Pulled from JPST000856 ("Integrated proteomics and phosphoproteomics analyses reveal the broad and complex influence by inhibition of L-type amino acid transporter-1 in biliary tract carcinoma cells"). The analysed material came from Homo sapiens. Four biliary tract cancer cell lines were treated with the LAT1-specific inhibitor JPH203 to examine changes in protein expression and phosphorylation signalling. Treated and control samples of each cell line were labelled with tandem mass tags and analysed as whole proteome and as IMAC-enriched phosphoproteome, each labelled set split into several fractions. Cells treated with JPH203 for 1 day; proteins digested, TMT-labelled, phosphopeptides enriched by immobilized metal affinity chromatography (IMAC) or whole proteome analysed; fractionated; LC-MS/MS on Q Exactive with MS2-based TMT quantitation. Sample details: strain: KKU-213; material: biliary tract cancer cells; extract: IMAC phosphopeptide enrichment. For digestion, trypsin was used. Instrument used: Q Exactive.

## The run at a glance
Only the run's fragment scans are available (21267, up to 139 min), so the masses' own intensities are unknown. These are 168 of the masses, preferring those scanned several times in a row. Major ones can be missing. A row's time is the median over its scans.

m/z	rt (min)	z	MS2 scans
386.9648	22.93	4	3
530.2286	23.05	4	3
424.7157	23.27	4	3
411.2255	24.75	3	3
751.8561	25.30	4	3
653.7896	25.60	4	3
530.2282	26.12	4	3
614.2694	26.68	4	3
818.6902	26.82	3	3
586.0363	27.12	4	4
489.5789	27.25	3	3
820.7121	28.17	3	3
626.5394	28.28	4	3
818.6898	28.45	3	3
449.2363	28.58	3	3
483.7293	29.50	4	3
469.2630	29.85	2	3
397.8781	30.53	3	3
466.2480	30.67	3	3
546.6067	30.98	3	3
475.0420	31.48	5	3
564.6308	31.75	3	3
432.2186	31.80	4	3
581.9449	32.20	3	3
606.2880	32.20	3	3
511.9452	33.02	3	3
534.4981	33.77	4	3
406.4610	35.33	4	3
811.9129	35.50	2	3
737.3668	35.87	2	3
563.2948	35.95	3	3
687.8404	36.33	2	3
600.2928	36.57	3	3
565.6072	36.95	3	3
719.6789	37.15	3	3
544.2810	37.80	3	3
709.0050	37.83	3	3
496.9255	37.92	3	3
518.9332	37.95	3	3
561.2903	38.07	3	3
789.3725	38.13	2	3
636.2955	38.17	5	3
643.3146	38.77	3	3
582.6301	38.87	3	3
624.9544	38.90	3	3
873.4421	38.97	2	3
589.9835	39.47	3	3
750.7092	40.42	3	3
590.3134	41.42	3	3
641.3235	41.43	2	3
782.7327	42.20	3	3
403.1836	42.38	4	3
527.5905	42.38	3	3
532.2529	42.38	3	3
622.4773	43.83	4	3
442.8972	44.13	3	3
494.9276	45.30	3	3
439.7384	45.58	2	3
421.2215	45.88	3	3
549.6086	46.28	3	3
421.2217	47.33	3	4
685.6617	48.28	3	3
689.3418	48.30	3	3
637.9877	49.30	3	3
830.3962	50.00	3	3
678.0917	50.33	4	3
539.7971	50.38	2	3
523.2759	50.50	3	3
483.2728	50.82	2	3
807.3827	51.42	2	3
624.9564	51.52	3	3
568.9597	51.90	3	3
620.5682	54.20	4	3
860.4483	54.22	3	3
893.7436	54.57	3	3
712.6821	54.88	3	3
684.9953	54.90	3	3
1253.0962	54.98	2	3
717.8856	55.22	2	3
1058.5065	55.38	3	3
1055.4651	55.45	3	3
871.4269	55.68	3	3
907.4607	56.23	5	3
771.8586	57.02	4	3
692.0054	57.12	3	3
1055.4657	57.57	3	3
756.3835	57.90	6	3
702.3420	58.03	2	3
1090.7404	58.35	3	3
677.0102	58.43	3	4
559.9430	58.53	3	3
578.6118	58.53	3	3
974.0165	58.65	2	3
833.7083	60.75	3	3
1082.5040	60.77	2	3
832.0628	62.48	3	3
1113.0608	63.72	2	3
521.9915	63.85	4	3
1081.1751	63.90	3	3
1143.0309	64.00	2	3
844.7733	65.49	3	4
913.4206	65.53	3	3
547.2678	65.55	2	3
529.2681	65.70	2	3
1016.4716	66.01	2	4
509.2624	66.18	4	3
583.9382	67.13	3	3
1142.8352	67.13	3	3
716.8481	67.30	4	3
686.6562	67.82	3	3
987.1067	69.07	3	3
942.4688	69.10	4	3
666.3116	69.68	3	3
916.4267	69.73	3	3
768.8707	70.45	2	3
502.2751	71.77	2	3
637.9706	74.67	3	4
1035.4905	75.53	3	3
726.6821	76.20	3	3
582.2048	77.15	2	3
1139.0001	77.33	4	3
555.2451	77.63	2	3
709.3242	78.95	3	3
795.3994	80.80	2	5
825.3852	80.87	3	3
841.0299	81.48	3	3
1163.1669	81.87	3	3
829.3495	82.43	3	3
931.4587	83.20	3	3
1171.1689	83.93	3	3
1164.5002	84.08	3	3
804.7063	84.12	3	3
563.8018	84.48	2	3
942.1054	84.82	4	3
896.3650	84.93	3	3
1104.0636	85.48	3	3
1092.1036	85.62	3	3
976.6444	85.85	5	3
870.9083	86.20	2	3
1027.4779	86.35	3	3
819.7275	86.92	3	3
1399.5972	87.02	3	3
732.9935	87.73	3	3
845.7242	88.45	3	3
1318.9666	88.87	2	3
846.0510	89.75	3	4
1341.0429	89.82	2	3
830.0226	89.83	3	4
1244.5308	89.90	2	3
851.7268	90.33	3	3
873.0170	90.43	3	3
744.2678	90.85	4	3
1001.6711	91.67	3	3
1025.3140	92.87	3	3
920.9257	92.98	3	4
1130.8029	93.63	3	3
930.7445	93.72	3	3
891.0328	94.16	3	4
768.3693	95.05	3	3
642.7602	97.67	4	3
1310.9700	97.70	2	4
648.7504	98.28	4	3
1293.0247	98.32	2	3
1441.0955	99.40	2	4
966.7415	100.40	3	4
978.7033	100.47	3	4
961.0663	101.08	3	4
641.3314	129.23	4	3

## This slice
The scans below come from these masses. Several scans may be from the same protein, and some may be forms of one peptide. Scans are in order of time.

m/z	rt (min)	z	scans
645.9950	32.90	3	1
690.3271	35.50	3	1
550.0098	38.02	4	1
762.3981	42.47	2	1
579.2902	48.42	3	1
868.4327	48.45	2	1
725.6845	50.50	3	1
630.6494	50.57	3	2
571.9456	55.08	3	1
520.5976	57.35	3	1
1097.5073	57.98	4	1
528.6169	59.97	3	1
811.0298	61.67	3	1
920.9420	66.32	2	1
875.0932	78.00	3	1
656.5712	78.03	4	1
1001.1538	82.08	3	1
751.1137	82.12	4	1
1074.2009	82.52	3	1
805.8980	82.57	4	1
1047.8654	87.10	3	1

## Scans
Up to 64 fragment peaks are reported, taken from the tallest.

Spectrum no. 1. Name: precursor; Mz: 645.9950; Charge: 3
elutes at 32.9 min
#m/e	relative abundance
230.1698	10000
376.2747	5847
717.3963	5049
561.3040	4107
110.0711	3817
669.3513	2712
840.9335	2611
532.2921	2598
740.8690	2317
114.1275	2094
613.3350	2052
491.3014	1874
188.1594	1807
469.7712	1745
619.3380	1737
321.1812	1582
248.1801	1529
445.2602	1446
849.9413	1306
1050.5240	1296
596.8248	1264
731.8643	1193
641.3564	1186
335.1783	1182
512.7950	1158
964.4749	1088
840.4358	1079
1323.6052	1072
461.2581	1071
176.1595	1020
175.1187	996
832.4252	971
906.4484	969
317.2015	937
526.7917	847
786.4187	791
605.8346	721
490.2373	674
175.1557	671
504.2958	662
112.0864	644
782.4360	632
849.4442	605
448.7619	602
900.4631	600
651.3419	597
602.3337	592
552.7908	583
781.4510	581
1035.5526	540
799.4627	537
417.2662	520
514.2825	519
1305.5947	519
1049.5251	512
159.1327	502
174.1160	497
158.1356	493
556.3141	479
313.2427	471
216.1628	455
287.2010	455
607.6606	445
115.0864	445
Peptide: [TMT6plex]-SQSHLRNS[Phospho]PEDK[TMT6plex]
Estimated confidence: 0.99
Also possible: nothing close
Peak annotations: 230.1698: intact tag; 376.2747: y1; 717.3963: y4; 561.3040: b8-H3PO4++; 110.0711: imm. H; 669.3513: b4; 532.2921: b3; 613.3350: precursor-H3PO4+++; 491.3014: y2; 469.7712: b6++; 445.2602: b2; 731.8643: b11-H3PO4++; 641.3564: a4; 335.1783: b4++; 461.2581: b6-NH3++; 317.2015: b1; 526.7917: b7++; 786.4187: y5-H3PO4; 504.2958: a3; 112.0864: imm. R-NH3; 782.4360: b5; 900.4631: y6-H3PO4; 651.3419: b4-H2O; 602.3337: y3-H2O; 1035.5526: b7-NH3; 417.2662: a2; 514.2825: b3-H2O

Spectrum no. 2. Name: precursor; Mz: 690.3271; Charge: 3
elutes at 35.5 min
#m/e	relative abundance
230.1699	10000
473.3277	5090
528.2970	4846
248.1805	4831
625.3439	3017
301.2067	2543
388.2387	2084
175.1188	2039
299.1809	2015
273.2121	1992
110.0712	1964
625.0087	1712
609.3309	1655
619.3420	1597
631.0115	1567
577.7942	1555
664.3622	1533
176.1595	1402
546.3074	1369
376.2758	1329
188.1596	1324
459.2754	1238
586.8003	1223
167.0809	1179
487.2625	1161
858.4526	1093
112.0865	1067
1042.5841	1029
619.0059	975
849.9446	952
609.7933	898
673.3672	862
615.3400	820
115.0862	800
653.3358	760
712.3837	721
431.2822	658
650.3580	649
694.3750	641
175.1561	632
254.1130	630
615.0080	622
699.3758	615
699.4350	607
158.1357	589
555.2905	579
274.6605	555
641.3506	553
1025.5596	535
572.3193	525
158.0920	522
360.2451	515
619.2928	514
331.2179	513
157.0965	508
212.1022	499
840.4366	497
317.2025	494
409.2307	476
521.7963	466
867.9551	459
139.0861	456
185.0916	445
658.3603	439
Peptide: [TMT6plex]-ASAS[Phospho]PSTS[Phospho]STSSRPK[TMT6plex]
Estimated confidence: 0.20
Also possible: [TMT6plex]-ASAS[Phospho]PST[Phospho]SSTSSRPK[TMT6plex] (0.15); [TMT6plex]-ASAS[Phospho]PSTSS[Phospho]TSSRPK[TMT6plex] (0.10); [TMT6plex]-ASAS[Phospho]PSTSST[Phospho]SSRPK[TMT6plex] (0.05)
Peak annotations (top candidate): 230.1699: intact tag; 473.3277: y2; 528.2970: b4-H3PO4; 625.3439: b5-H3PO4; 301.2067: b1; 388.2387: b2; 273.2121: a1; 376.2758: y1; 459.2754: b3; 112.0865: imm. R-NH3; 673.3672: y11-H3PO4++; 712.3837: b6-H3PO4; 431.2822: a3; 699.4350: y4-NH3; 360.2451: a2

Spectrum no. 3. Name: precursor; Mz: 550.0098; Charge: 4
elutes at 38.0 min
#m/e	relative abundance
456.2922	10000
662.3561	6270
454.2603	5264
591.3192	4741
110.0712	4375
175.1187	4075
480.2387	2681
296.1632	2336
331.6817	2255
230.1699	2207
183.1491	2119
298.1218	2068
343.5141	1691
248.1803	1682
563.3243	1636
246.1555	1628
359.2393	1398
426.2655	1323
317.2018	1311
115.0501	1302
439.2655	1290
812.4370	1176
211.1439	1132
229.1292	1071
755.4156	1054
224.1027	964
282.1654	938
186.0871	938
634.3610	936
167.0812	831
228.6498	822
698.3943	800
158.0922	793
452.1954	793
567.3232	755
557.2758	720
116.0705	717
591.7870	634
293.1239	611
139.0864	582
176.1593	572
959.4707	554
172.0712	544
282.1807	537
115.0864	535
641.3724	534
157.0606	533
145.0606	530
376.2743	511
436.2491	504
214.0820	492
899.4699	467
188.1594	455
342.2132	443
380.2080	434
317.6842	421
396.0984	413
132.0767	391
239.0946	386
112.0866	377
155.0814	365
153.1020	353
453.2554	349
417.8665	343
Peptide: [TMT6plex]-SHHAPMS[Phospho]PGSSGGGGQPLAR
Estimated confidence: 0.99
Also possible: nothing close
Peak annotations: 456.2922: y4; 662.3561: b4; 454.2603: b2; 591.3192: b3; 110.0712: imm. H; 175.1187: y1; 480.2387: b7-H3PO4++; 296.1632: b3++; 331.6817: b4++; 230.1699: intact tag; 183.1491: internal-PL-CO; 563.3243: a3; 246.1555: y2; 359.2393: y3; 426.2655: a2; 317.2018: b1; 115.0501: internal-GG; 439.2655: y4-NH3; 812.4370: y9; 211.1439: internal-PL; 229.1292: y2-NH3; 755.4156: y8; 186.0871: internal-GQ; 634.3610: a4; 228.6498: y4++; 698.3943: y7; 158.0922: y1-NH3; 567.3232: y5-NH3; 557.2758: b9-H3PO4++; 959.4707: b7-H3PO4; 172.0712: internal-GGG; 282.1807: internal-PLA; 641.3724: y6; 145.0606: internal-GS; 436.2491: b2-H2O; 899.4699: y10; 342.2132: y3-NH3; 380.2080: b5++; 396.0984: internal-PMS[Phospho]; 112.0866: imm. R-NH3; 155.0814: internal-PG

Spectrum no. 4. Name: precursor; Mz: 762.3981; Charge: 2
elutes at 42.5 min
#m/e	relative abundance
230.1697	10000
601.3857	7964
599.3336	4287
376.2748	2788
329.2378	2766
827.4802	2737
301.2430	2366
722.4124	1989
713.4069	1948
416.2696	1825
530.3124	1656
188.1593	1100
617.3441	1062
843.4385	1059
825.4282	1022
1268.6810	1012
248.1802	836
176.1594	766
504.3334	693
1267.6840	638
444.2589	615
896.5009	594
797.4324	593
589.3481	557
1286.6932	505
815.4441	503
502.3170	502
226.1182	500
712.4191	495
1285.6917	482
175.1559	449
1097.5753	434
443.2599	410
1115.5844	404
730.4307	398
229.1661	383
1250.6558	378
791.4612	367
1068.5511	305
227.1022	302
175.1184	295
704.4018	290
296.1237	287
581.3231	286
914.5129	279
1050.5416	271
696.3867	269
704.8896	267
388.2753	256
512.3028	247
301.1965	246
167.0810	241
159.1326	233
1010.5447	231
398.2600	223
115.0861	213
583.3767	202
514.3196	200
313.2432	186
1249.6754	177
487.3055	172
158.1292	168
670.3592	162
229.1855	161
Peptide: [TMT6plex]-VSNS[Phospho]PEPQK[TMT6plex]
Estimated confidence: 0.99
Also possible: nothing close
Peak annotations: 230.1697: intact tag; 601.3857: y3; 599.3336: b4-H3PO4; 376.2748: y1; 329.2378: b1; 827.4802: y5; 301.2430: a1; 713.4069: precursor-H3PO4++; 416.2696: b2; 530.3124: b3; 825.4282: b6-H3PO4; 504.3334: y2; 896.5009: y6-H3PO4; 502.3170: a3; 226.1182: internal-PQ; 712.4191: y4-H2O; 1097.5753: y8-H3PO4; 730.4307: y4; 227.1022: internal-PE; 1050.5416: b8-H3PO4; 696.3867: b5-H3PO4; 388.2753: a2; 512.3028: b3-H2O; 1010.5447: y7-H3PO4; 398.2600: b2-H2O; 583.3767: y3-H2O; 487.3055: y2-NH3

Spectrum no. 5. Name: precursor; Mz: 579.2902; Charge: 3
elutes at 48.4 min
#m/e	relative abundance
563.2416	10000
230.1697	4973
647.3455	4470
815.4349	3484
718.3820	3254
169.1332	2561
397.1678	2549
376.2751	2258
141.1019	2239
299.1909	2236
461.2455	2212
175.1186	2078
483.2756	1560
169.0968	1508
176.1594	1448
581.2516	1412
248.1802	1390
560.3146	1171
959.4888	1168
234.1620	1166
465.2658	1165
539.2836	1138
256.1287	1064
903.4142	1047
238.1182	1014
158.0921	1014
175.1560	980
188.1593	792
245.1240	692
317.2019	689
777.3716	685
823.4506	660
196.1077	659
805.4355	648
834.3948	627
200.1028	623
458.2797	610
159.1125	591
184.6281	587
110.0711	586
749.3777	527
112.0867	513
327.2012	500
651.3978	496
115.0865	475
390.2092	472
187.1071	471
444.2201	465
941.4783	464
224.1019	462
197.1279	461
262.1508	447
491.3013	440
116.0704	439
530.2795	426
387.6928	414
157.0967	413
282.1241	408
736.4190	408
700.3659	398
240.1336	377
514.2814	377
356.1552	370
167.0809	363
Peptide: [TMT6plex]-S[Phospho]PSPVGSPASVAQSR
Estimated confidence: 0.90
Also possible: [TMT6plex]-SPS[Phospho]PVGSPASVAQSR (0.05)
Peak annotations (top candidate): 563.2416: b3-H2O; 230.1697: intact tag; 647.3455: y6; 815.4349: y8; 718.3820: y7; 169.1332: internal-PV-CO; 397.1678: b1; 141.1019: internal-PA-CO; 461.2455: y4; 175.1186: y1; 483.2756: b3-H3PO4; 169.0968: internal-PA; 581.2516: b3; 560.3146: y5; 959.4888: y10; 256.1287: internal-SPA; 903.4142: b7-H2O; 238.1182: internal-SPA-H2O; 158.0921: y1-NH3; 245.1240: y2-NH3; 777.3716: b5; 823.4506: b7-H3PO4; 834.3948: b6; 200.1028: internal-AQ; 159.1125: internal-SV-CO; 749.3777: a5; 112.0867: imm. R-NH3; 390.2092: y3; 187.1071: internal-SV; 444.2201: y4-NH3; 941.4783: y10-H2O; 197.1279: internal-PV; 262.1508: y2; 157.0967: internal-VG; 736.4190: b6-H3PO4; 700.3659: y7-H2O

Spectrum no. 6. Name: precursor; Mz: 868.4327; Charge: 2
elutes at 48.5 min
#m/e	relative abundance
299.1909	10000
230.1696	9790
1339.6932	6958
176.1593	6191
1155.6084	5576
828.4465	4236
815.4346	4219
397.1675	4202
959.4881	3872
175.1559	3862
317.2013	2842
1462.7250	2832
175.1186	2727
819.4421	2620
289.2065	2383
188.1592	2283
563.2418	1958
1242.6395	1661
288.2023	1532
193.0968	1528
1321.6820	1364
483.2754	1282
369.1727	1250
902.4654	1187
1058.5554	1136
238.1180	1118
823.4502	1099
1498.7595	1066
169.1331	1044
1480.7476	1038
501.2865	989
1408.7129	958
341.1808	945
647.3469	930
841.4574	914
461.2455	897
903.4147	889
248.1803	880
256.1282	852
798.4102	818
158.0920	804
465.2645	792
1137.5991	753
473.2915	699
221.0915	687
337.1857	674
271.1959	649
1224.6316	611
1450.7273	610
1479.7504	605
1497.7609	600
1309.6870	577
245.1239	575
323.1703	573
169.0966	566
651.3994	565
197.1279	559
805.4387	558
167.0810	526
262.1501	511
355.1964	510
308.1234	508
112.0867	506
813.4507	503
Same neutral mass as scan 5, at another charge and at about the same time. Shared peaks include that scan's b1, y1, y2, y4, y6, y8 and y10.
Peptide: [TMT6plex]-S[Phospho]PSPVGSPASVAQSR
Estimated confidence: 0.99
Also possible: nothing close
Peak annotations: 230.1696: intact tag; 1339.6932: y14; 1155.6084: y12; 815.4346: y8; 397.1675: b1; 959.4881: y10; 175.1186: y1; 819.4421: precursor-H3PO4++; 563.2418: b3-H2O; 1242.6395: y13; 1321.6820: y14-H2O; 483.2754: b3-H3PO4; 369.1727: a1; 902.4654: y9; 1058.5554: y11; 238.1180: internal-SPA-H2O; 823.4502: b7-H3PO4; 169.1331: internal-PV-CO; 341.1808: internal-SPVG; 647.3469: y6; 461.2455: y4; 903.4147: b7-H2O; 256.1282: internal-SPA; 798.4102: y8-NH3; 158.0920: y1-NH3; 1137.5991: y12-H2O; 1224.6316: y13-H2O; 245.1239: y2-NH3; 169.0966: internal-PA; 197.1279: internal-PV; 262.1501: y2; 355.1964: internal-PASV; 112.0867: imm. R-NH3

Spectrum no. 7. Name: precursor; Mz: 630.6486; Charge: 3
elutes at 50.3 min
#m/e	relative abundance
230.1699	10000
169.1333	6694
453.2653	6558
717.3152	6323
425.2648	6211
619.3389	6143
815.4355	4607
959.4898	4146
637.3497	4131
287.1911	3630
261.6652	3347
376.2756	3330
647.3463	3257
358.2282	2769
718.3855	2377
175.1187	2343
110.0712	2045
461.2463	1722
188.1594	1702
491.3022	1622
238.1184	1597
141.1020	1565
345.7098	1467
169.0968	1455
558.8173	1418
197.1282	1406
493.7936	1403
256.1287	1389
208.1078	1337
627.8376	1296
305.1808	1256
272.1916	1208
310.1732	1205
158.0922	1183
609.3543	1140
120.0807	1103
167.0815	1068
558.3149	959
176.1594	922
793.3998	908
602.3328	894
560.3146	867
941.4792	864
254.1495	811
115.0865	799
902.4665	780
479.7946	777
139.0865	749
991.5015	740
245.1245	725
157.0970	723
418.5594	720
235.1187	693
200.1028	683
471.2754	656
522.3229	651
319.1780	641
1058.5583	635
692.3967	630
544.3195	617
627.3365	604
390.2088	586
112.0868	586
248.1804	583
Against scan 6, this peptide measures about 154.07 Da heavier. Recurring here: that scan's y1, y4, y6, y8, y9, y10 and y11.
Peptide: [TMT6plex]-GPS[Phospho]PSPVGSPASVAQSR
Estimated confidence: 0.60
Also possible: [TMT6plex]-GPSPS[Phospho]PVGSPASVAQSR (0.40)
Peak annotations (top candidate): 230.1699: intact tag; 453.2653: b3-H3PO4; 717.3152: b5-H2O; 815.4355: y8; 959.4898: y10; 637.3497: b5-H3PO4; 287.1911: b1; 647.3463: y6; 718.3855: y7; 175.1187: y1; 461.2463: y4; 238.1184: internal-SPA-H2O; 256.1287: internal-SPA; 158.0922: y1-NH3; 560.3146: y5; 941.4792: y10-H2O; 254.1495: internal-PVG; 902.4665: y9; 245.1245: y2-NH3; 1058.5583: y11; 390.2088: y3; 112.0868: imm. R-NH3

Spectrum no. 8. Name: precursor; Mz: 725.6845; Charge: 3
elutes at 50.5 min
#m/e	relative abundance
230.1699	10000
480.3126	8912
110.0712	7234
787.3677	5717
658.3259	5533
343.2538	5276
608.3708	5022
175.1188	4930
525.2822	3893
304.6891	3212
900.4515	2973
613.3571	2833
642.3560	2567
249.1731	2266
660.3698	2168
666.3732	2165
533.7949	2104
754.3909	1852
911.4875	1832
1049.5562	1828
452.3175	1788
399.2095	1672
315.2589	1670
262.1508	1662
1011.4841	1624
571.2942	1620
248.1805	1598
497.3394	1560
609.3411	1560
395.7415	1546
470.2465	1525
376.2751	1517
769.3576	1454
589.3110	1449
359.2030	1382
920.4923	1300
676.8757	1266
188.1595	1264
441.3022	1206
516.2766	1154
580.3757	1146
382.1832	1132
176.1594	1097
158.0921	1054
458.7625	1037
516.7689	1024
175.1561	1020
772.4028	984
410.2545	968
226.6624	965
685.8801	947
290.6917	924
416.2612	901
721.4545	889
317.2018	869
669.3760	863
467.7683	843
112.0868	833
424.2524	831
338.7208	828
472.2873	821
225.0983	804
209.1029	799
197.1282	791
Peptide: [TMT6plex]-LHQLS[Phospho]GSDQLESTAHSR
Estimated confidence: 0.98
Also possible: nothing close
Peak annotations: 230.1699: intact tag; 480.3126: b2; 110.0712: imm. H; 787.3677: y7; 658.3259: y6; 343.2538: b1; 608.3708: b3; 175.1188: y1; 525.2822: b8-H3PO4++; 304.6891: b3++; 900.4515: y8; 1049.5562: b8-H3PO4; 452.3175: a2; 399.2095: y3; 315.2589: a1; 262.1508: y2; 1011.4841: y9-NH3; 571.2942: y5; 395.7415: b5-H3PO4++; 470.2465: y4; 769.3576: y7-H2O; 589.3110: b9-H3PO4++; 580.3757: a3; 382.1832: y3-NH3; 158.0921: y1-NH3; 721.4545: b4; 467.7683: b7-H3PO4++; 112.0868: imm. R-NH3; 424.2524: b6-H3PO4++; 225.0983: internal-HS; 209.1029: internal-AH

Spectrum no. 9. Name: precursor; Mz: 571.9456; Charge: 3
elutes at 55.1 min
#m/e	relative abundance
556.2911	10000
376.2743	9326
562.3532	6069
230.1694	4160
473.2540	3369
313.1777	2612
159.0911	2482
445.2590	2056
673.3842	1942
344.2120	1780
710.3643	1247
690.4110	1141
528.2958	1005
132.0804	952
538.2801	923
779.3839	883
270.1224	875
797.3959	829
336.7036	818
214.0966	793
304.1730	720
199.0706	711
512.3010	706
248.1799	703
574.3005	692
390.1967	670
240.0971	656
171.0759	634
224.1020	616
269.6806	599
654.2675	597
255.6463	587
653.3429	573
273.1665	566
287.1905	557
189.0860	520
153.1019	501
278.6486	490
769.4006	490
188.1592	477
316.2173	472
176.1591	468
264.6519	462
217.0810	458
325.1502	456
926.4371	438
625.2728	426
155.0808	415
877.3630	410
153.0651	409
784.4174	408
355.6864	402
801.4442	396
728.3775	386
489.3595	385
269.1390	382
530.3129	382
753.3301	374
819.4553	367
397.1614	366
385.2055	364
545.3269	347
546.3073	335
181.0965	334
Peptide: [TMT6plex]-GGET[Phospho]PGSEQWK[TMT6plex]
Estimated confidence: 0.99
Also possible: nothing close
Peak annotations: 556.2911: b4-H3PO4; 376.2743: y1; 562.3532: y2; 230.1694: intact tag; 473.2540: b3; 159.0911: imm. W; 445.2590: a3; 673.3842: y3-NH3; 344.2120: b2; 710.3643: b6-H3PO4; 690.4110: y3; 797.3959: b7-H3PO4; 199.0706: internal-SE-H2O; 654.2675: b4; 653.3429: b5-H3PO4; 273.1665: y2-NH3++; 287.1905: b1; 189.0860: internal-SE-CO; 316.2173: a2; 217.0810: internal-SE; 926.4371: b8-H3PO4; 155.0808: internal-PG; 877.3630: b7-H2O; 801.4442: y4-H2O; 819.4553: y4; 545.3269: y2-NH3

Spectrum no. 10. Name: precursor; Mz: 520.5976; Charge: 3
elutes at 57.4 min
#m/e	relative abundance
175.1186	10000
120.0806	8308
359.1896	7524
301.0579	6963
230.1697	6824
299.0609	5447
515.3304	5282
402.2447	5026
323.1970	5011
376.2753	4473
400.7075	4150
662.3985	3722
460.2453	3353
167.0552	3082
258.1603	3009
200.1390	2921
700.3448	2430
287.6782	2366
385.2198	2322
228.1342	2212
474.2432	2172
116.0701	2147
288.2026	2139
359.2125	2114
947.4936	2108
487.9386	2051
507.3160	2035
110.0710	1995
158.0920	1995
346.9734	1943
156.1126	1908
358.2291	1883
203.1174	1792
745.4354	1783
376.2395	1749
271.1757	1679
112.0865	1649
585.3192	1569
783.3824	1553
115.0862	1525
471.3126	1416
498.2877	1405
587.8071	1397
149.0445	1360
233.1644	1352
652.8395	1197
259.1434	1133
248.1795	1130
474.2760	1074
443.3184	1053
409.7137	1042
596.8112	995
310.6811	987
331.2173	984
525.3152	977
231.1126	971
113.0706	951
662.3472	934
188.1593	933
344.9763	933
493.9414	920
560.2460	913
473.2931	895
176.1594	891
Peptide: [TMT6plex]-ERSDT[Phospho]FINLR
Estimated confidence: 0.99
Also possible: nothing close
Peak annotations: 175.1186: y1; 120.0806: imm. F; 359.1896: b4++; 230.1697: intact tag; 515.3304: y4; 402.2447: y3; 400.7075: b5-H3PO4++; 662.3985: y5; 258.1603: b2++; 200.1390: internal-IN-CO; 700.3448: b4-NH3; 385.2198: y3-NH3; 228.1342: internal-IN; 474.2432: b6-H3PO4++; 288.2026: y2; 359.2125: b1; 487.9386: precursor-H3PO4+++; 158.0920: y1-NH3; 745.4354: y6-H3PO4; 271.1757: y2-NH3; 112.0865: imm. R-NH3; 585.3192: b3-NH3; 498.2877: b2-NH3; 587.8071: b8-H3PO4++; 331.2173: a1

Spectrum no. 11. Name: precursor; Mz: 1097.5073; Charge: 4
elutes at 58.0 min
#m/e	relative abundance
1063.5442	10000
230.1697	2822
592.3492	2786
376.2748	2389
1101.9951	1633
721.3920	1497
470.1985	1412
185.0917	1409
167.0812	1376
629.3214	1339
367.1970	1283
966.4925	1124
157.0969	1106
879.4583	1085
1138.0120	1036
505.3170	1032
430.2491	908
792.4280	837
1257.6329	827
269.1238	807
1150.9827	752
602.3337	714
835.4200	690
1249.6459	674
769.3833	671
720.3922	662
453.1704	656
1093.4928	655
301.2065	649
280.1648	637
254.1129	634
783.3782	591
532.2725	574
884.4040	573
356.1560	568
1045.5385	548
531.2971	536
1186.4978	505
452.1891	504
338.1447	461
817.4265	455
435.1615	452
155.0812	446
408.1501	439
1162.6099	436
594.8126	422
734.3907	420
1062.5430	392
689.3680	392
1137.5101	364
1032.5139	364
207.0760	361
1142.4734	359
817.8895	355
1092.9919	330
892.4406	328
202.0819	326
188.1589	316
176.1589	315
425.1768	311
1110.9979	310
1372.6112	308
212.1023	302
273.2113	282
Peptide: [TMT6plex]-AETASQSQRS[Phospho]PISDNSGC[Carbamidomethyl]DAPGNSNPSLSVPSSAESEK[TMT6plex]
Estimated confidence: 0.99
Also possible: nothing close
Peak annotations: 1063.5442: y8; 230.1697: intact tag; 592.3492: y3; 376.2748: y1; 1101.9951: b19-H3PO4++; 721.3920: y4; 470.1985: internal-PGNSN; 185.0917: internal-PS; 167.0812: internal-PS-H2O; 629.3214: b10-H3PO4++; 966.4925: y7; 157.0969: internal-PS-CO; 879.4583: y6; 505.3170: y2; 430.2491: b2; 792.4280: y5; 1257.6329: b10-H3PO4; 269.1238: internal-PGN; 1150.9827: b19++; 602.3337: b4; 835.4200: b14-H3PO4++; 1249.6459: y10; 301.2065: b1; 783.3782: b12++; 532.2725: y8++; 884.4040: b14++; 356.1560: internal-PGNS; 1045.5385: y8-H2O; 531.2971: b3; 1186.4978: b20++; 817.4265: b6; 155.0812: internal-PG; 1162.6099: y9; 594.8126: b9++; 734.3907: b12-H3PO4++; 689.3680: b5; 1137.5101: b20-H3PO4++; 1032.5139: b8; 1142.4734: b19-NH3++; 817.8895: b13-H2O++; 1092.9919: precursor-H2O++++; 892.4406: b15-H3PO4++; 202.0819: internal-NS; 212.1023: internal-NP; 273.2113: a1

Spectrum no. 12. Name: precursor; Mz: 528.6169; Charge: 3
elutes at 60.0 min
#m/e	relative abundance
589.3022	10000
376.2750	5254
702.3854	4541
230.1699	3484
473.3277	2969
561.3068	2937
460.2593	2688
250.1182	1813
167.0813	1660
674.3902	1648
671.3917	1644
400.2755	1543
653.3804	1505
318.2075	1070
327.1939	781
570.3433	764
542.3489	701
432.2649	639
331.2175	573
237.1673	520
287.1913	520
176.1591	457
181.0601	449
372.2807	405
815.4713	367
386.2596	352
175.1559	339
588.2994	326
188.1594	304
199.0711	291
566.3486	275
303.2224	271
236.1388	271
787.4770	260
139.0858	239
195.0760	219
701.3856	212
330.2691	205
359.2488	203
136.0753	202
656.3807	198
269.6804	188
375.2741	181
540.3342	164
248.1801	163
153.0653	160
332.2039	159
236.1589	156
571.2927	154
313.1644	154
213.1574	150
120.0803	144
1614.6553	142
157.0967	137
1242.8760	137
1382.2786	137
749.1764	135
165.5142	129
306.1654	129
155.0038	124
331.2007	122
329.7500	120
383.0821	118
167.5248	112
Peptide: [TMT6plex]-TEELIES[Phospho]PK[TMT6plex]
Estimated confidence: 0.99
Also possible: nothing close
Peak annotations: 589.3022: b3; 376.2750: y1; 702.3854: b4; 230.1699: intact tag; 473.3277: y2; 561.3068: a3; 460.2593: b2; 674.3902: a4; 671.3917: y4-H3PO4; 542.3489: y3-H3PO4; 432.2649: a2; 331.2175: b1; 237.1673: y2++; 815.4713: b5; 303.2224: a1; 787.4770: a5; 359.2488: y1-NH3; 571.2927: b3-H2O

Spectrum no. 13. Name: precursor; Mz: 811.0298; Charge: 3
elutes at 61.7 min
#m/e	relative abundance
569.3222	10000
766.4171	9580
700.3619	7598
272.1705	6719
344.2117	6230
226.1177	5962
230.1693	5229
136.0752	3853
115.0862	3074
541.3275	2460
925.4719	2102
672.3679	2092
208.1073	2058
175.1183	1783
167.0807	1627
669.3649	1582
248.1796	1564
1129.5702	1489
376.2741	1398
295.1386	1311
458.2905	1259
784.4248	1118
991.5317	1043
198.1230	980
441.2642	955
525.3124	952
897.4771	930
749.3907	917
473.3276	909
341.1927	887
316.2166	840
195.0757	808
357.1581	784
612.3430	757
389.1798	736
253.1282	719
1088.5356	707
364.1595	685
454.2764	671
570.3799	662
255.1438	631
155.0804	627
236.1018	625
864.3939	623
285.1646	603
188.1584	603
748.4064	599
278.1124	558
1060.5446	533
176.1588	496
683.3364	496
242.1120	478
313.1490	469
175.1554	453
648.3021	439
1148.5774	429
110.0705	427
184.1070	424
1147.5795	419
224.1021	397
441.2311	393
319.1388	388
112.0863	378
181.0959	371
Peptide: [TMT6plex]-NPQMPQYSS[Phospho]PQPGSALS[Phospho]PR
Estimated confidence: 0.80
Also possible: [TMT6plex]-NPQMPQYS[Phospho]SPQPGSALS[Phospho]PR (0.15)
Peak annotations (top candidate): 569.3222: b3; 766.4171: y8-H3PO4; 700.3619: b4; 272.1705: y2; 344.2117: b1; 226.1177: internal-PQ; 230.1693: intact tag; 136.0752: imm. Y; 541.3275: a3; 925.4719: b6; 672.3679: a4; 175.1183: y1; 669.3649: y7-H3PO4; 991.5317: y10-H3PO4; 198.1230: internal-PQ-CO; 441.2642: b2; 525.3124: y5-H3PO4; 897.4771: a6; 341.1927: y3-H3PO4; 316.2166: a1; 357.1581: internal-PQM; 612.3430: y6-H3PO4; 389.1798: internal-PQY; 1088.5356: b7; 454.2764: y4-H3PO4; 255.1438: y2-NH3; 155.0804: internal-PG; 864.3939: y8; 1060.5446: a7; 683.3364: b4-NH3; 242.1120: internal-PGS; 313.1490: internal-PGSA; 224.1021: internal-PGS-H2O; 112.0863: imm. R-NH3

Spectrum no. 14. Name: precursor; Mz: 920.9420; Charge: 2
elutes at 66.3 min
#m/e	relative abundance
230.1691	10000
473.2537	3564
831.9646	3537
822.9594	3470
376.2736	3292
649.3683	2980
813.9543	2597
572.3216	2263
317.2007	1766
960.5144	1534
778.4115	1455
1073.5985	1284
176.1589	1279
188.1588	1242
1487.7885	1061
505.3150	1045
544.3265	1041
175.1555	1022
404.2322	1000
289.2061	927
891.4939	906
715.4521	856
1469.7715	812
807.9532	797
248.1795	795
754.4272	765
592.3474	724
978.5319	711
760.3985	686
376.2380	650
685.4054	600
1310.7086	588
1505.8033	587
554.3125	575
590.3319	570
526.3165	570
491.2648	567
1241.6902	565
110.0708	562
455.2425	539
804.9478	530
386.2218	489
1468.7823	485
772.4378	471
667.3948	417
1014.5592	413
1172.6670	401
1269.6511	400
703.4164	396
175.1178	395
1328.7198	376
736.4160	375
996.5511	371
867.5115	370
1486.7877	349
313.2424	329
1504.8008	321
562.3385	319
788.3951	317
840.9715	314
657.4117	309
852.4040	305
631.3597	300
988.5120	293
Peptide: [TMT6plex]-SSS[Phospho]VLS[Phospho]LEGSEK[TMT6plex]
Estimated confidence: 0.98
Also possible: nothing close
Peak annotations: 230.1691: intact tag; 473.2537: b3-H3PO4; 376.2736: y1; 649.3683: y4; 572.3216: b4-H3PO4; 317.2007: b1; 960.5144: y7-H3PO4; 778.4115: y5; 1073.5985: y8-H3PO4; 505.3150: y2; 404.2322: b2; 289.2061: a1; 891.4939: y6; 592.3474: y3; 760.3985: y5-H2O; 376.2380: a2; 685.4054: b5-H3PO4; 386.2218: b2-H2O; 1172.6670: y9-H3PO4; 852.4040: b6-H3PO4; 631.3597: y4-H2O

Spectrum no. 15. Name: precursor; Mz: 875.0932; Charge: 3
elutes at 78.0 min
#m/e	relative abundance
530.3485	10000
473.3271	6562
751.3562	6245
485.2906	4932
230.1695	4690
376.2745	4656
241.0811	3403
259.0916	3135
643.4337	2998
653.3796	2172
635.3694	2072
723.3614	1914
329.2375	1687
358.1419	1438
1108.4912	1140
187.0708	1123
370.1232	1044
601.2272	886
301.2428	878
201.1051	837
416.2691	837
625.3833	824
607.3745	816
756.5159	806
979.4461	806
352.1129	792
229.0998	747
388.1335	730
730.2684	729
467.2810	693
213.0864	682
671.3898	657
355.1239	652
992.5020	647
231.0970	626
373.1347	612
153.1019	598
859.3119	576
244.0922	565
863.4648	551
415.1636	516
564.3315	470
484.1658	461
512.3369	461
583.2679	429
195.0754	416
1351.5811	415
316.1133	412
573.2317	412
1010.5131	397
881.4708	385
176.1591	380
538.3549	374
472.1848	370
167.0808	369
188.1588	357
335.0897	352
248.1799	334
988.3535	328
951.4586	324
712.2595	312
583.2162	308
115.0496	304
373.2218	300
Peptide: [TMT6plex]-VSS[Phospho]PAPMEGGEEEEELLGPK[TMT6plex]
Estimated confidence: 0.98
Also possible: nothing close
Peak annotations: 530.3485: y3; 473.3271: y2; 751.3562: b5; 485.2906: b3-H3PO4; 230.1695: intact tag; 376.2745: y1; 241.0811: internal-EE-H2O; 259.0916: internal-EE; 643.4337: y4; 653.3796: b5-H3PO4; 723.3614: a5; 329.2375: b1; 358.1419: internal-PME; 1108.4912: b8; 187.0708: internal-EG; 370.1232: internal-EEE-H2O; 601.2272: internal-PMEGGE; 301.2428: a1; 201.1051: internal-PM-CO; 416.2691: b2; 756.5159: y5; 979.4461: b7; 229.0998: internal-PM; 388.1335: internal-EEE; 231.0970: internal-EE-CO; 373.1347: internal-EGGE; 244.0922: internal-EGG; 415.1636: internal-PMEG; 512.3369: y3-H2O; 583.2679: b3; 1351.5811: b11; 316.1133: internal-GEE; 1010.5131: b8-H3PO4; 881.4708: b7-H3PO4; 472.1848: internal-PMEGG; 951.4586: a7; 115.0496: internal-GG

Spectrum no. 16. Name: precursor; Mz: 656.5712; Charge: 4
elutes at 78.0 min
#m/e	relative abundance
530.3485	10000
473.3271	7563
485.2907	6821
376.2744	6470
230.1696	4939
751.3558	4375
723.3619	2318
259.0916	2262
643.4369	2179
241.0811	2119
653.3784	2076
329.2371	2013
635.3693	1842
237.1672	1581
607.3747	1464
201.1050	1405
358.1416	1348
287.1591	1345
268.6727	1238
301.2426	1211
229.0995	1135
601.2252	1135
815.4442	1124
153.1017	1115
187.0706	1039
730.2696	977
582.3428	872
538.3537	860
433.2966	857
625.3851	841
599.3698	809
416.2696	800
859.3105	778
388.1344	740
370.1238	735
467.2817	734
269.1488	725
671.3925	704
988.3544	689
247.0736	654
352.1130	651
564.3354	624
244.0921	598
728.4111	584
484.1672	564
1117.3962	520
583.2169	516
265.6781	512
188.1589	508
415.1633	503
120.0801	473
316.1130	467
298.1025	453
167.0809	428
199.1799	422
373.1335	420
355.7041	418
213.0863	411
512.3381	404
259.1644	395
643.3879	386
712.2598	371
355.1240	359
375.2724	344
Same neutral mass as scan 15, in a different charge state and at about the same time. Shared peaks include scan 15's b1, b2, b5, y1, y2, y3 and y4.
Peptide: [TMT6plex]-VSS[Phospho]PAPMEGGEEEEELLGPK[TMT6plex]
Estimated confidence: 0.90
Also possible: nothing close
Peak annotations: 530.3485: y3; 473.3271: y2; 485.2907: b3-H3PO4; 376.2744: y1; 230.1696: intact tag; 751.3558: b5; 723.3619: a5; 259.0916: internal-EE; 643.4369: y4; 241.0811: internal-EE-H2O; 653.3784: b5-H3PO4; 329.2371: b1; 237.1672: y2++; 201.1050: internal-PM-CO; 358.1416: internal-PME; 301.2426: a1; 229.0995: internal-PM; 601.2252: internal-PMEGGE; 187.0706: internal-EG; 582.3428: b4-H3PO4; 416.2696: b2; 388.1344: internal-EEE; 370.1238: internal-EEE-H2O; 244.0921: internal-EGG; 265.6781: y3++; 415.1633: internal-PMEG; 316.1130: internal-GEE; 298.1025: internal-GEE-H2O; 373.1335: internal-EGGE; 512.3381: y3-H2O

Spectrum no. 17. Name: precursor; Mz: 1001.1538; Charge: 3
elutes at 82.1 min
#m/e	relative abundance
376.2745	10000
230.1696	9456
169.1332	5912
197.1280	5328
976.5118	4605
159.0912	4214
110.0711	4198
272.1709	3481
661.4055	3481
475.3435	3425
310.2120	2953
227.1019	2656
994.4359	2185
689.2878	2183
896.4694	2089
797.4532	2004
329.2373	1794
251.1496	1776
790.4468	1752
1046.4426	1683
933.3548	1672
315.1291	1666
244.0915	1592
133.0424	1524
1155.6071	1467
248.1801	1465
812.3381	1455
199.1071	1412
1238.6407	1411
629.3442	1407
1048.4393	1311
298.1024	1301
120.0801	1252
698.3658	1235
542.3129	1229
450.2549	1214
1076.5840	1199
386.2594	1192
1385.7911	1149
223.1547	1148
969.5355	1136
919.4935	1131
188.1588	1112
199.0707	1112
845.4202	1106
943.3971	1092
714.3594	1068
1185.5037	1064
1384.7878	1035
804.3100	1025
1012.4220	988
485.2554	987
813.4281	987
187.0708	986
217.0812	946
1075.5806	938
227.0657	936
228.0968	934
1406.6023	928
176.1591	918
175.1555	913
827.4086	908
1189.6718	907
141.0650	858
Peptide: [TMT6plex]-VGSS[Phospho]SSESC[Carbamidomethyl]AQDLPVLVGEEGEVK[TMT6plex]
Estimated confidence: 0.35
Also possible: [TMT6plex]-VGSSS[Phospho]SESC[Carbamidomethyl]AQDLPVLVGEEGEVK[TMT6plex] (0.30); [TMT6plex]-VGS[Phospho]SSSESC[Carbamidomethyl]AQDLPVLVGEEGEVK[TMT6plex] (0.20); [TMT6plex]-VGSSSS[Phospho]ESC[Carbamidomethyl]AQDLPVLVGEEGEVK[TMT6plex] (0.15)
Peak annotations (top candidate): 376.2745: y1; 230.1696: intact tag; 976.5118: y7; 661.4055: y4; 475.3435: y2; 310.2120: internal-LPV; 329.2373: b1; 790.4468: y5; 315.1291: internal-AQD; 133.0424: imm. C(cam); 629.3442: b5-H3PO4; 542.3129: b4-H3PO4; 1076.5840: y8 isotope; 386.2594: b2; 1385.7911: y11 isotope; 919.4935: y6; 845.4202: b7-H3PO4; 943.3971: b7; 1384.7878: y11; 1012.4220: b8-H2O; 1075.5806: y8; 1406.6023: b12-H3PO4

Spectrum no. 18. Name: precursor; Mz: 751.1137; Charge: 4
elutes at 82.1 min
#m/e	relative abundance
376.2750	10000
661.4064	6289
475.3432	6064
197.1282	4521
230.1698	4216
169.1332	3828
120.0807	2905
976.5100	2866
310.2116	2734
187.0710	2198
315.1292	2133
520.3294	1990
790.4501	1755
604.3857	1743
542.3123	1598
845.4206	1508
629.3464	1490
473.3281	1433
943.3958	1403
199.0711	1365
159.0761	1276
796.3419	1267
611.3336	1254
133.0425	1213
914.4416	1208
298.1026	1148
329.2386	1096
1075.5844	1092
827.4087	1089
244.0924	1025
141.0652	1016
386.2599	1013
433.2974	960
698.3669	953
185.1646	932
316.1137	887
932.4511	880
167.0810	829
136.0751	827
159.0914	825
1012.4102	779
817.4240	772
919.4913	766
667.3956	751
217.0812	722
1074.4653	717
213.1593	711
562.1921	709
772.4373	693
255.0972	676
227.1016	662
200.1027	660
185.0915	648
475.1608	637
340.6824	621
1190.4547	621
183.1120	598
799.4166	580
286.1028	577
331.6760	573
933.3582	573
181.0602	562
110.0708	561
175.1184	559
Peptide: [TMT6plex]-VGS[Phospho]SSSESC[Carbamidomethyl]AQDLPVLVGEEGEVK[TMT6plex]
Estimated confidence: 0.45
Also possible: [TMT6plex]-VGSS[Phospho]SSESC[Carbamidomethyl]AQDLPVLVGEEGEVK[TMT6plex] (0.30); [TMT6plex]-VGSSS[Phospho]SESC[Carbamidomethyl]AQDLPVLVGEEGEVK[TMT6plex] (0.05)
Peak annotations (top candidate): 376.2750: y1; 661.4064: y4; 475.3432: y2; 197.1282: internal-PV; 230.1698: intact tag; 169.1332: internal-PV-CO; 976.5100: y7; 310.2116: internal-LPV; 187.0710: internal-GE; 315.1292: internal-AQD; 790.4501: y5; 604.3857: y3; 542.3123: b4-H3PO4; 845.4206: b7-H3PO4; 629.3464: b5-H3PO4; 943.3958: b7; 199.0711: internal-SE-H2O; 159.0761: internal-GE-CO; 796.3419: b6-H2O; 133.0425: imm. C(cam); 298.1026: internal-GEE-H2O; 329.2386: b1; 1075.5844: y8; 244.0924: internal-QD; 386.2599: b2; 185.1646: internal-VL-CO; 316.1137: internal-GEE; 932.4511: b8-H3PO4; 1012.4102: b8-H2O; 919.4913: y6; 217.0812: internal-SE; 213.1593: internal-VL; 772.4373: y5-H2O; 200.1027: internal-AQ; 475.1608: internal-C[Carbamidomethyl]AQD; 1190.4547: b9

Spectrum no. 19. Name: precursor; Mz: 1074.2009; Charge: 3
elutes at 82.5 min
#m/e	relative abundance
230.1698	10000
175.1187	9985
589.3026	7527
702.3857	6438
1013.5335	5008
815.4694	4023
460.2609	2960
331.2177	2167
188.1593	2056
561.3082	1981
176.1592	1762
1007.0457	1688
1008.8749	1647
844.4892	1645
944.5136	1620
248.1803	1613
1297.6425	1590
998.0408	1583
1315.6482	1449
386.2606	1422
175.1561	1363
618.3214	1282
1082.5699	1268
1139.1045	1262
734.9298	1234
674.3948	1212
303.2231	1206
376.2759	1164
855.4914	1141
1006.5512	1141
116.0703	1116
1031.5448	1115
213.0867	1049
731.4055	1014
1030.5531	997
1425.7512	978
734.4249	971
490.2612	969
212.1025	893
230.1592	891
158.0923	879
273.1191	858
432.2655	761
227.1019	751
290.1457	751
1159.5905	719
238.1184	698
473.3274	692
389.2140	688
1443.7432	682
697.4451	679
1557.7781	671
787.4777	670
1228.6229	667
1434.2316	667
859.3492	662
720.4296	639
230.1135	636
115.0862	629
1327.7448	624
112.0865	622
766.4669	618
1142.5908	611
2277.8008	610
Relative to scan 12, this peptide measures about 1636.75 Da heavier. The peaks in common include scan 12's b1, b2, b3, b4 and b5.
Peptide: [TMT6plex]-TEELIES[Phospho]PK[TMT6plex]LESS[Phospho]EGEIIQTVDR
Estimated confidence: 0.75
Also possible: [TMT6plex]-TEELIES[Phospho]PK[TMT6plex]LES[Phospho]SEGEIIQTVDR (0.10)
Peak annotations (top candidate): 230.1698: intact tag; 175.1187: y1; 589.3026: b3; 702.3857: b4; 1013.5335: b7-H3PO4; 815.4694: b5; 460.2609: b2; 331.2177: b1; 561.3082: a3; 1007.0457: y16-H3PO4++ isotope; 844.4892: y7; 944.5136: b6; 1315.6482: y12-H3PO4; 618.3214: y5; 734.9298: b9-H3PO4++ isotope; 674.3948: a4; 303.2231: a1; 855.4914: b11-H3PO4++; 1006.5512: y16-H3PO4++; 731.4055: y6; 1030.5531: y9; 734.4249: b9-H3PO4++; 490.2612: y4; 212.1025: internal-QT-H2O; 158.0923: y1-NH3; 273.1191: y2-NH3; 432.2655: a2; 290.1457: y2; 1159.5905: y10; 389.2140: y3; 697.4451: internal-PK[TMT6plex]LE; 1557.7781: y14-H3PO4; 787.4777: a5; 1228.6229: y11-H3PO4; 230.1135: internal-QT; 112.0865: imm. R-NH3

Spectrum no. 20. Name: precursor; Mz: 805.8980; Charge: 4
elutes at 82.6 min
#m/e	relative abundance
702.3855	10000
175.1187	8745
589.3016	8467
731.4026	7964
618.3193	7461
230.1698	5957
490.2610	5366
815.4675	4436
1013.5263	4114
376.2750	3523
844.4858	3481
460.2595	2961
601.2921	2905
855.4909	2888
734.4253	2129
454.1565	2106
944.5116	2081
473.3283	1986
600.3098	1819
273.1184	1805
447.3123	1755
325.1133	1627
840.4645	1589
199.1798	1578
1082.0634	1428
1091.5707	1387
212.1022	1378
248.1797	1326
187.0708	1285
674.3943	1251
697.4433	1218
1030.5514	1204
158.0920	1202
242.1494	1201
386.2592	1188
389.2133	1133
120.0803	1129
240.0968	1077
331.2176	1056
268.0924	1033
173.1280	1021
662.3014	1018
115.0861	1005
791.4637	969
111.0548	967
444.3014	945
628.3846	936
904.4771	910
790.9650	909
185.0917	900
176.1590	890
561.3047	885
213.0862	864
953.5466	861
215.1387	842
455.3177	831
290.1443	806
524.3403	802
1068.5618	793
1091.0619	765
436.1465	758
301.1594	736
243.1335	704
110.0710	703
Relative to scan 12, the neutral mass is about 1636.73 Da heavier. The peaks in common include that scan's b1, b2, b3, b4 and b5.
Peptide: [TMT6plex]-TEELIES[Phospho]PK[TMT6plex]LES[Phospho]SEGEIIQTVDR
Estimated confidence: 0.50
Also possible: [TMT6plex]-TEELIES[Phospho]PK[TMT6plex]LESS[Phospho]EGEIIQTVDR (0.45)
Peak annotations (top candidate): 702.3855: b4; 175.1187: y1; 589.3016: b3; 731.4026: y6; 618.3193: y5; 230.1698: intact tag; 490.2610: y4; 815.4675: b5; 1013.5263: b7-H3PO4; 844.4858: y7; 460.2595: b2; 601.2921: y5-NH3; 855.4909: b11-H3PO4++; 734.4253: b9-H3PO4++; 944.5116: b6; 600.3098: y5-H2O; 273.1184: y2-NH3; 187.0708: internal-EG; 674.3943: a4; 697.4433: internal-PK[TMT6plex]LE; 1030.5514: y9; 158.0920: y1-NH3; 242.1494: internal-IQ; 389.2133: y3; 331.2176: b1; 791.4637: b10-H3PO4++ isotope; 904.4771: b11++; 790.9650: b10-H3PO4++; 561.3047: a3; 215.1387: internal-EL-CO; 455.3177: internal-PK[TMT6plex]; 290.1443: y2; 243.1335: internal-EL

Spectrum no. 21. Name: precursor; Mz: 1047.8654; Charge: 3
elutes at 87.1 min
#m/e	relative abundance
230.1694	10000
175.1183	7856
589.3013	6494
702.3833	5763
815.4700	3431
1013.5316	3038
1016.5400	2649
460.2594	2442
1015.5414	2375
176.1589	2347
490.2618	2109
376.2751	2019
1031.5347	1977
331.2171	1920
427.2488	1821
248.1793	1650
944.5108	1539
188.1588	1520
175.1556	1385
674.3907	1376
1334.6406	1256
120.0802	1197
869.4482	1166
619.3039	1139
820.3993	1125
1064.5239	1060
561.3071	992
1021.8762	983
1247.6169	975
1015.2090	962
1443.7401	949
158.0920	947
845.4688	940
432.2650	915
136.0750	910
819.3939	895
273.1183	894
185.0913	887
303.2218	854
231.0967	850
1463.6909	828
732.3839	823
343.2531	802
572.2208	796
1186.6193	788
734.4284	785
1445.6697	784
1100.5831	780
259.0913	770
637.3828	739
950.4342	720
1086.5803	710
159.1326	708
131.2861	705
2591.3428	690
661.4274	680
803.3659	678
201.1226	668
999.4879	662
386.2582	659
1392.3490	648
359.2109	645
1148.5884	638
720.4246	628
Against scan 12, the neutral mass is about 1557.75 Da heavier. Shared peaks include scan 12's b1, b2, b3, b4 and b5.
Peptide: [TMT6plex]-TEELIESPK[TMT6plex]LES[Phospho]SEGEIIQ[Deamidated]TVDR
Estimated confidence: 0.90
Also possible: nothing close
Peak annotations: 230.1694: intact tag; 175.1183: y1; 589.3013: b3; 702.3833: b4; 815.4700: b5; 1013.5316: b7-H2O; 460.2594: b2; 1015.5414: precursor-H3PO4+++ isotope; 490.2618: y4; 1031.5347: b7; 331.2171: b1; 944.5108: b6; 674.3907: a4; 619.3039: y5; 561.3071: a3; 1247.6169: y11; 1015.2090: precursor-H3PO4+++; 158.0920: y1-NH3; 845.4688: y7; 432.2650: a2; 273.1183: y2-NH3; 185.0913: internal-SP; 303.2218: a1; 231.0967: internal-Q[Deamidated]T; 732.3839: y6; 734.4284: b9-H2O++; 1445.6697: y13-H3PO4; 259.0913: internal-EE; 201.1226: internal-TV

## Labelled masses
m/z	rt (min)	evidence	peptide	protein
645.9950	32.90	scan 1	[TMT6plex]-SQSHLRNS[Phospho]PEDK[TMT6plex]	EIF4EBP1
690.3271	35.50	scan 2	[TMT6plex]-ASAS[Phospho]PSTS[Phospho]STSSRPK[TMT6plex] (only a guess)	PHACTR2, if the peptide is right
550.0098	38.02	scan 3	[TMT6plex]-SHHAPMS[Phospho]PGSSGGGGQPLAR	ARID1A
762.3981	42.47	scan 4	[TMT6plex]-VSNS[Phospho]PEPQK[TMT6plex]	SPAG9
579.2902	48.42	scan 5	[TMT6plex]-S[Phospho]PSPVGSPASVAQSR (site uncertain)	ARID1A
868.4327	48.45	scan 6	[TMT6plex]-S[Phospho]PSPVGSPASVAQSR	ARID1A
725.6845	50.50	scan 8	[TMT6plex]-LHQLS[Phospho]GSDQLESTAHSR	SPAG9
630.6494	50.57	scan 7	[TMT6plex]-GPS[Phospho]PSPVGSPASVAQSR (site uncertain)	ARID1A
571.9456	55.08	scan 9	[TMT6plex]-GGET[Phospho]PGSEQWK[TMT6plex]	SPAG9
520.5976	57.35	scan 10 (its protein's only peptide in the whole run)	[TMT6plex]-ERSDT[Phospho]FINLR	CAPN2 (rests on one peptide)
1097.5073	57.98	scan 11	[TMT6plex]-AETASQSQRS[Phospho]PISDNSGC[Carbamidomethyl]DAPGNSNPSLSVPSSAESEK[TMT6plex]	SCAF11
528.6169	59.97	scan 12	[TMT6plex]-TEELIES[Phospho]PK[TMT6plex]	SCAF11
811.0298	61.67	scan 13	[TMT6plex]-NPQMPQYSS[Phospho]PQPGSALS[Phospho]PR (site uncertain)	ARID1A
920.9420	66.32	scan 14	[TMT6plex]-SSS[Phospho]VLS[Phospho]LEGSEK[TMT6plex]	PLEKHG3
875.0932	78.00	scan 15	[TMT6plex]-VSS[Phospho]PAPMEGGEEEEELLGPK[TMT6plex]	ARID1A
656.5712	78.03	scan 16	[TMT6plex]-VSS[Phospho]PAPMEGGEEEEELLGPK[TMT6plex]	ARID1A
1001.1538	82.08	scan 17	[TMT6plex]-VGSS[Phospho]SSESC[Carbamidomethyl]AQDLPVLVGEEGEVK[TMT6plex] (site uncertain)	SCAF11
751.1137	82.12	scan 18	[TMT6plex]-VGS[Phospho]SSSESC[Carbamidomethyl]AQDLPVLVGEEGEVK[TMT6plex] (site uncertain)	SCAF11
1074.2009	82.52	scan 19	[TMT6plex]-TEELIES[Phospho]PK[TMT6plex]LESS[Phospho]EGEIIQTVDR (site uncertain)	SCAF11
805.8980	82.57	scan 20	[TMT6plex]-TEELIES[Phospho]PK[TMT6plex]LES[Phospho]SEGEIIQTVDR (site uncertain)	SCAF11
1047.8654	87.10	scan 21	[TMT6plex]-TEELIESPK[TMT6plex]LES[Phospho]SEGEIIQ[Deamidated]TVDR	SCAF11

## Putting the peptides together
- Scans 3, 5, 6, 7, 13, 15 and 16: 5 peptides of AT-rich interactive domain-containing protein 1A (ARID1A, O14497). These scans cover residues 357-376, 694-710, 756-774 and 1753-1772 of its 2285 residues.
- Scans 4, 8 and 9: 3 peptides of C-Jun-amino-terminal kinase-interacting protein 4 (SPAG9, O60271). These scans cover residues 179-195, 223-233 and 248-256 of its 1321 residues.
- Scans 11, 12, 17, 18, 19, 20 and 21: 4 peptides of Protein SCAF11 (SCAF11, Q99590). These scans cover residues 329-366, 470-493 and 602-624 of its 1463 residues.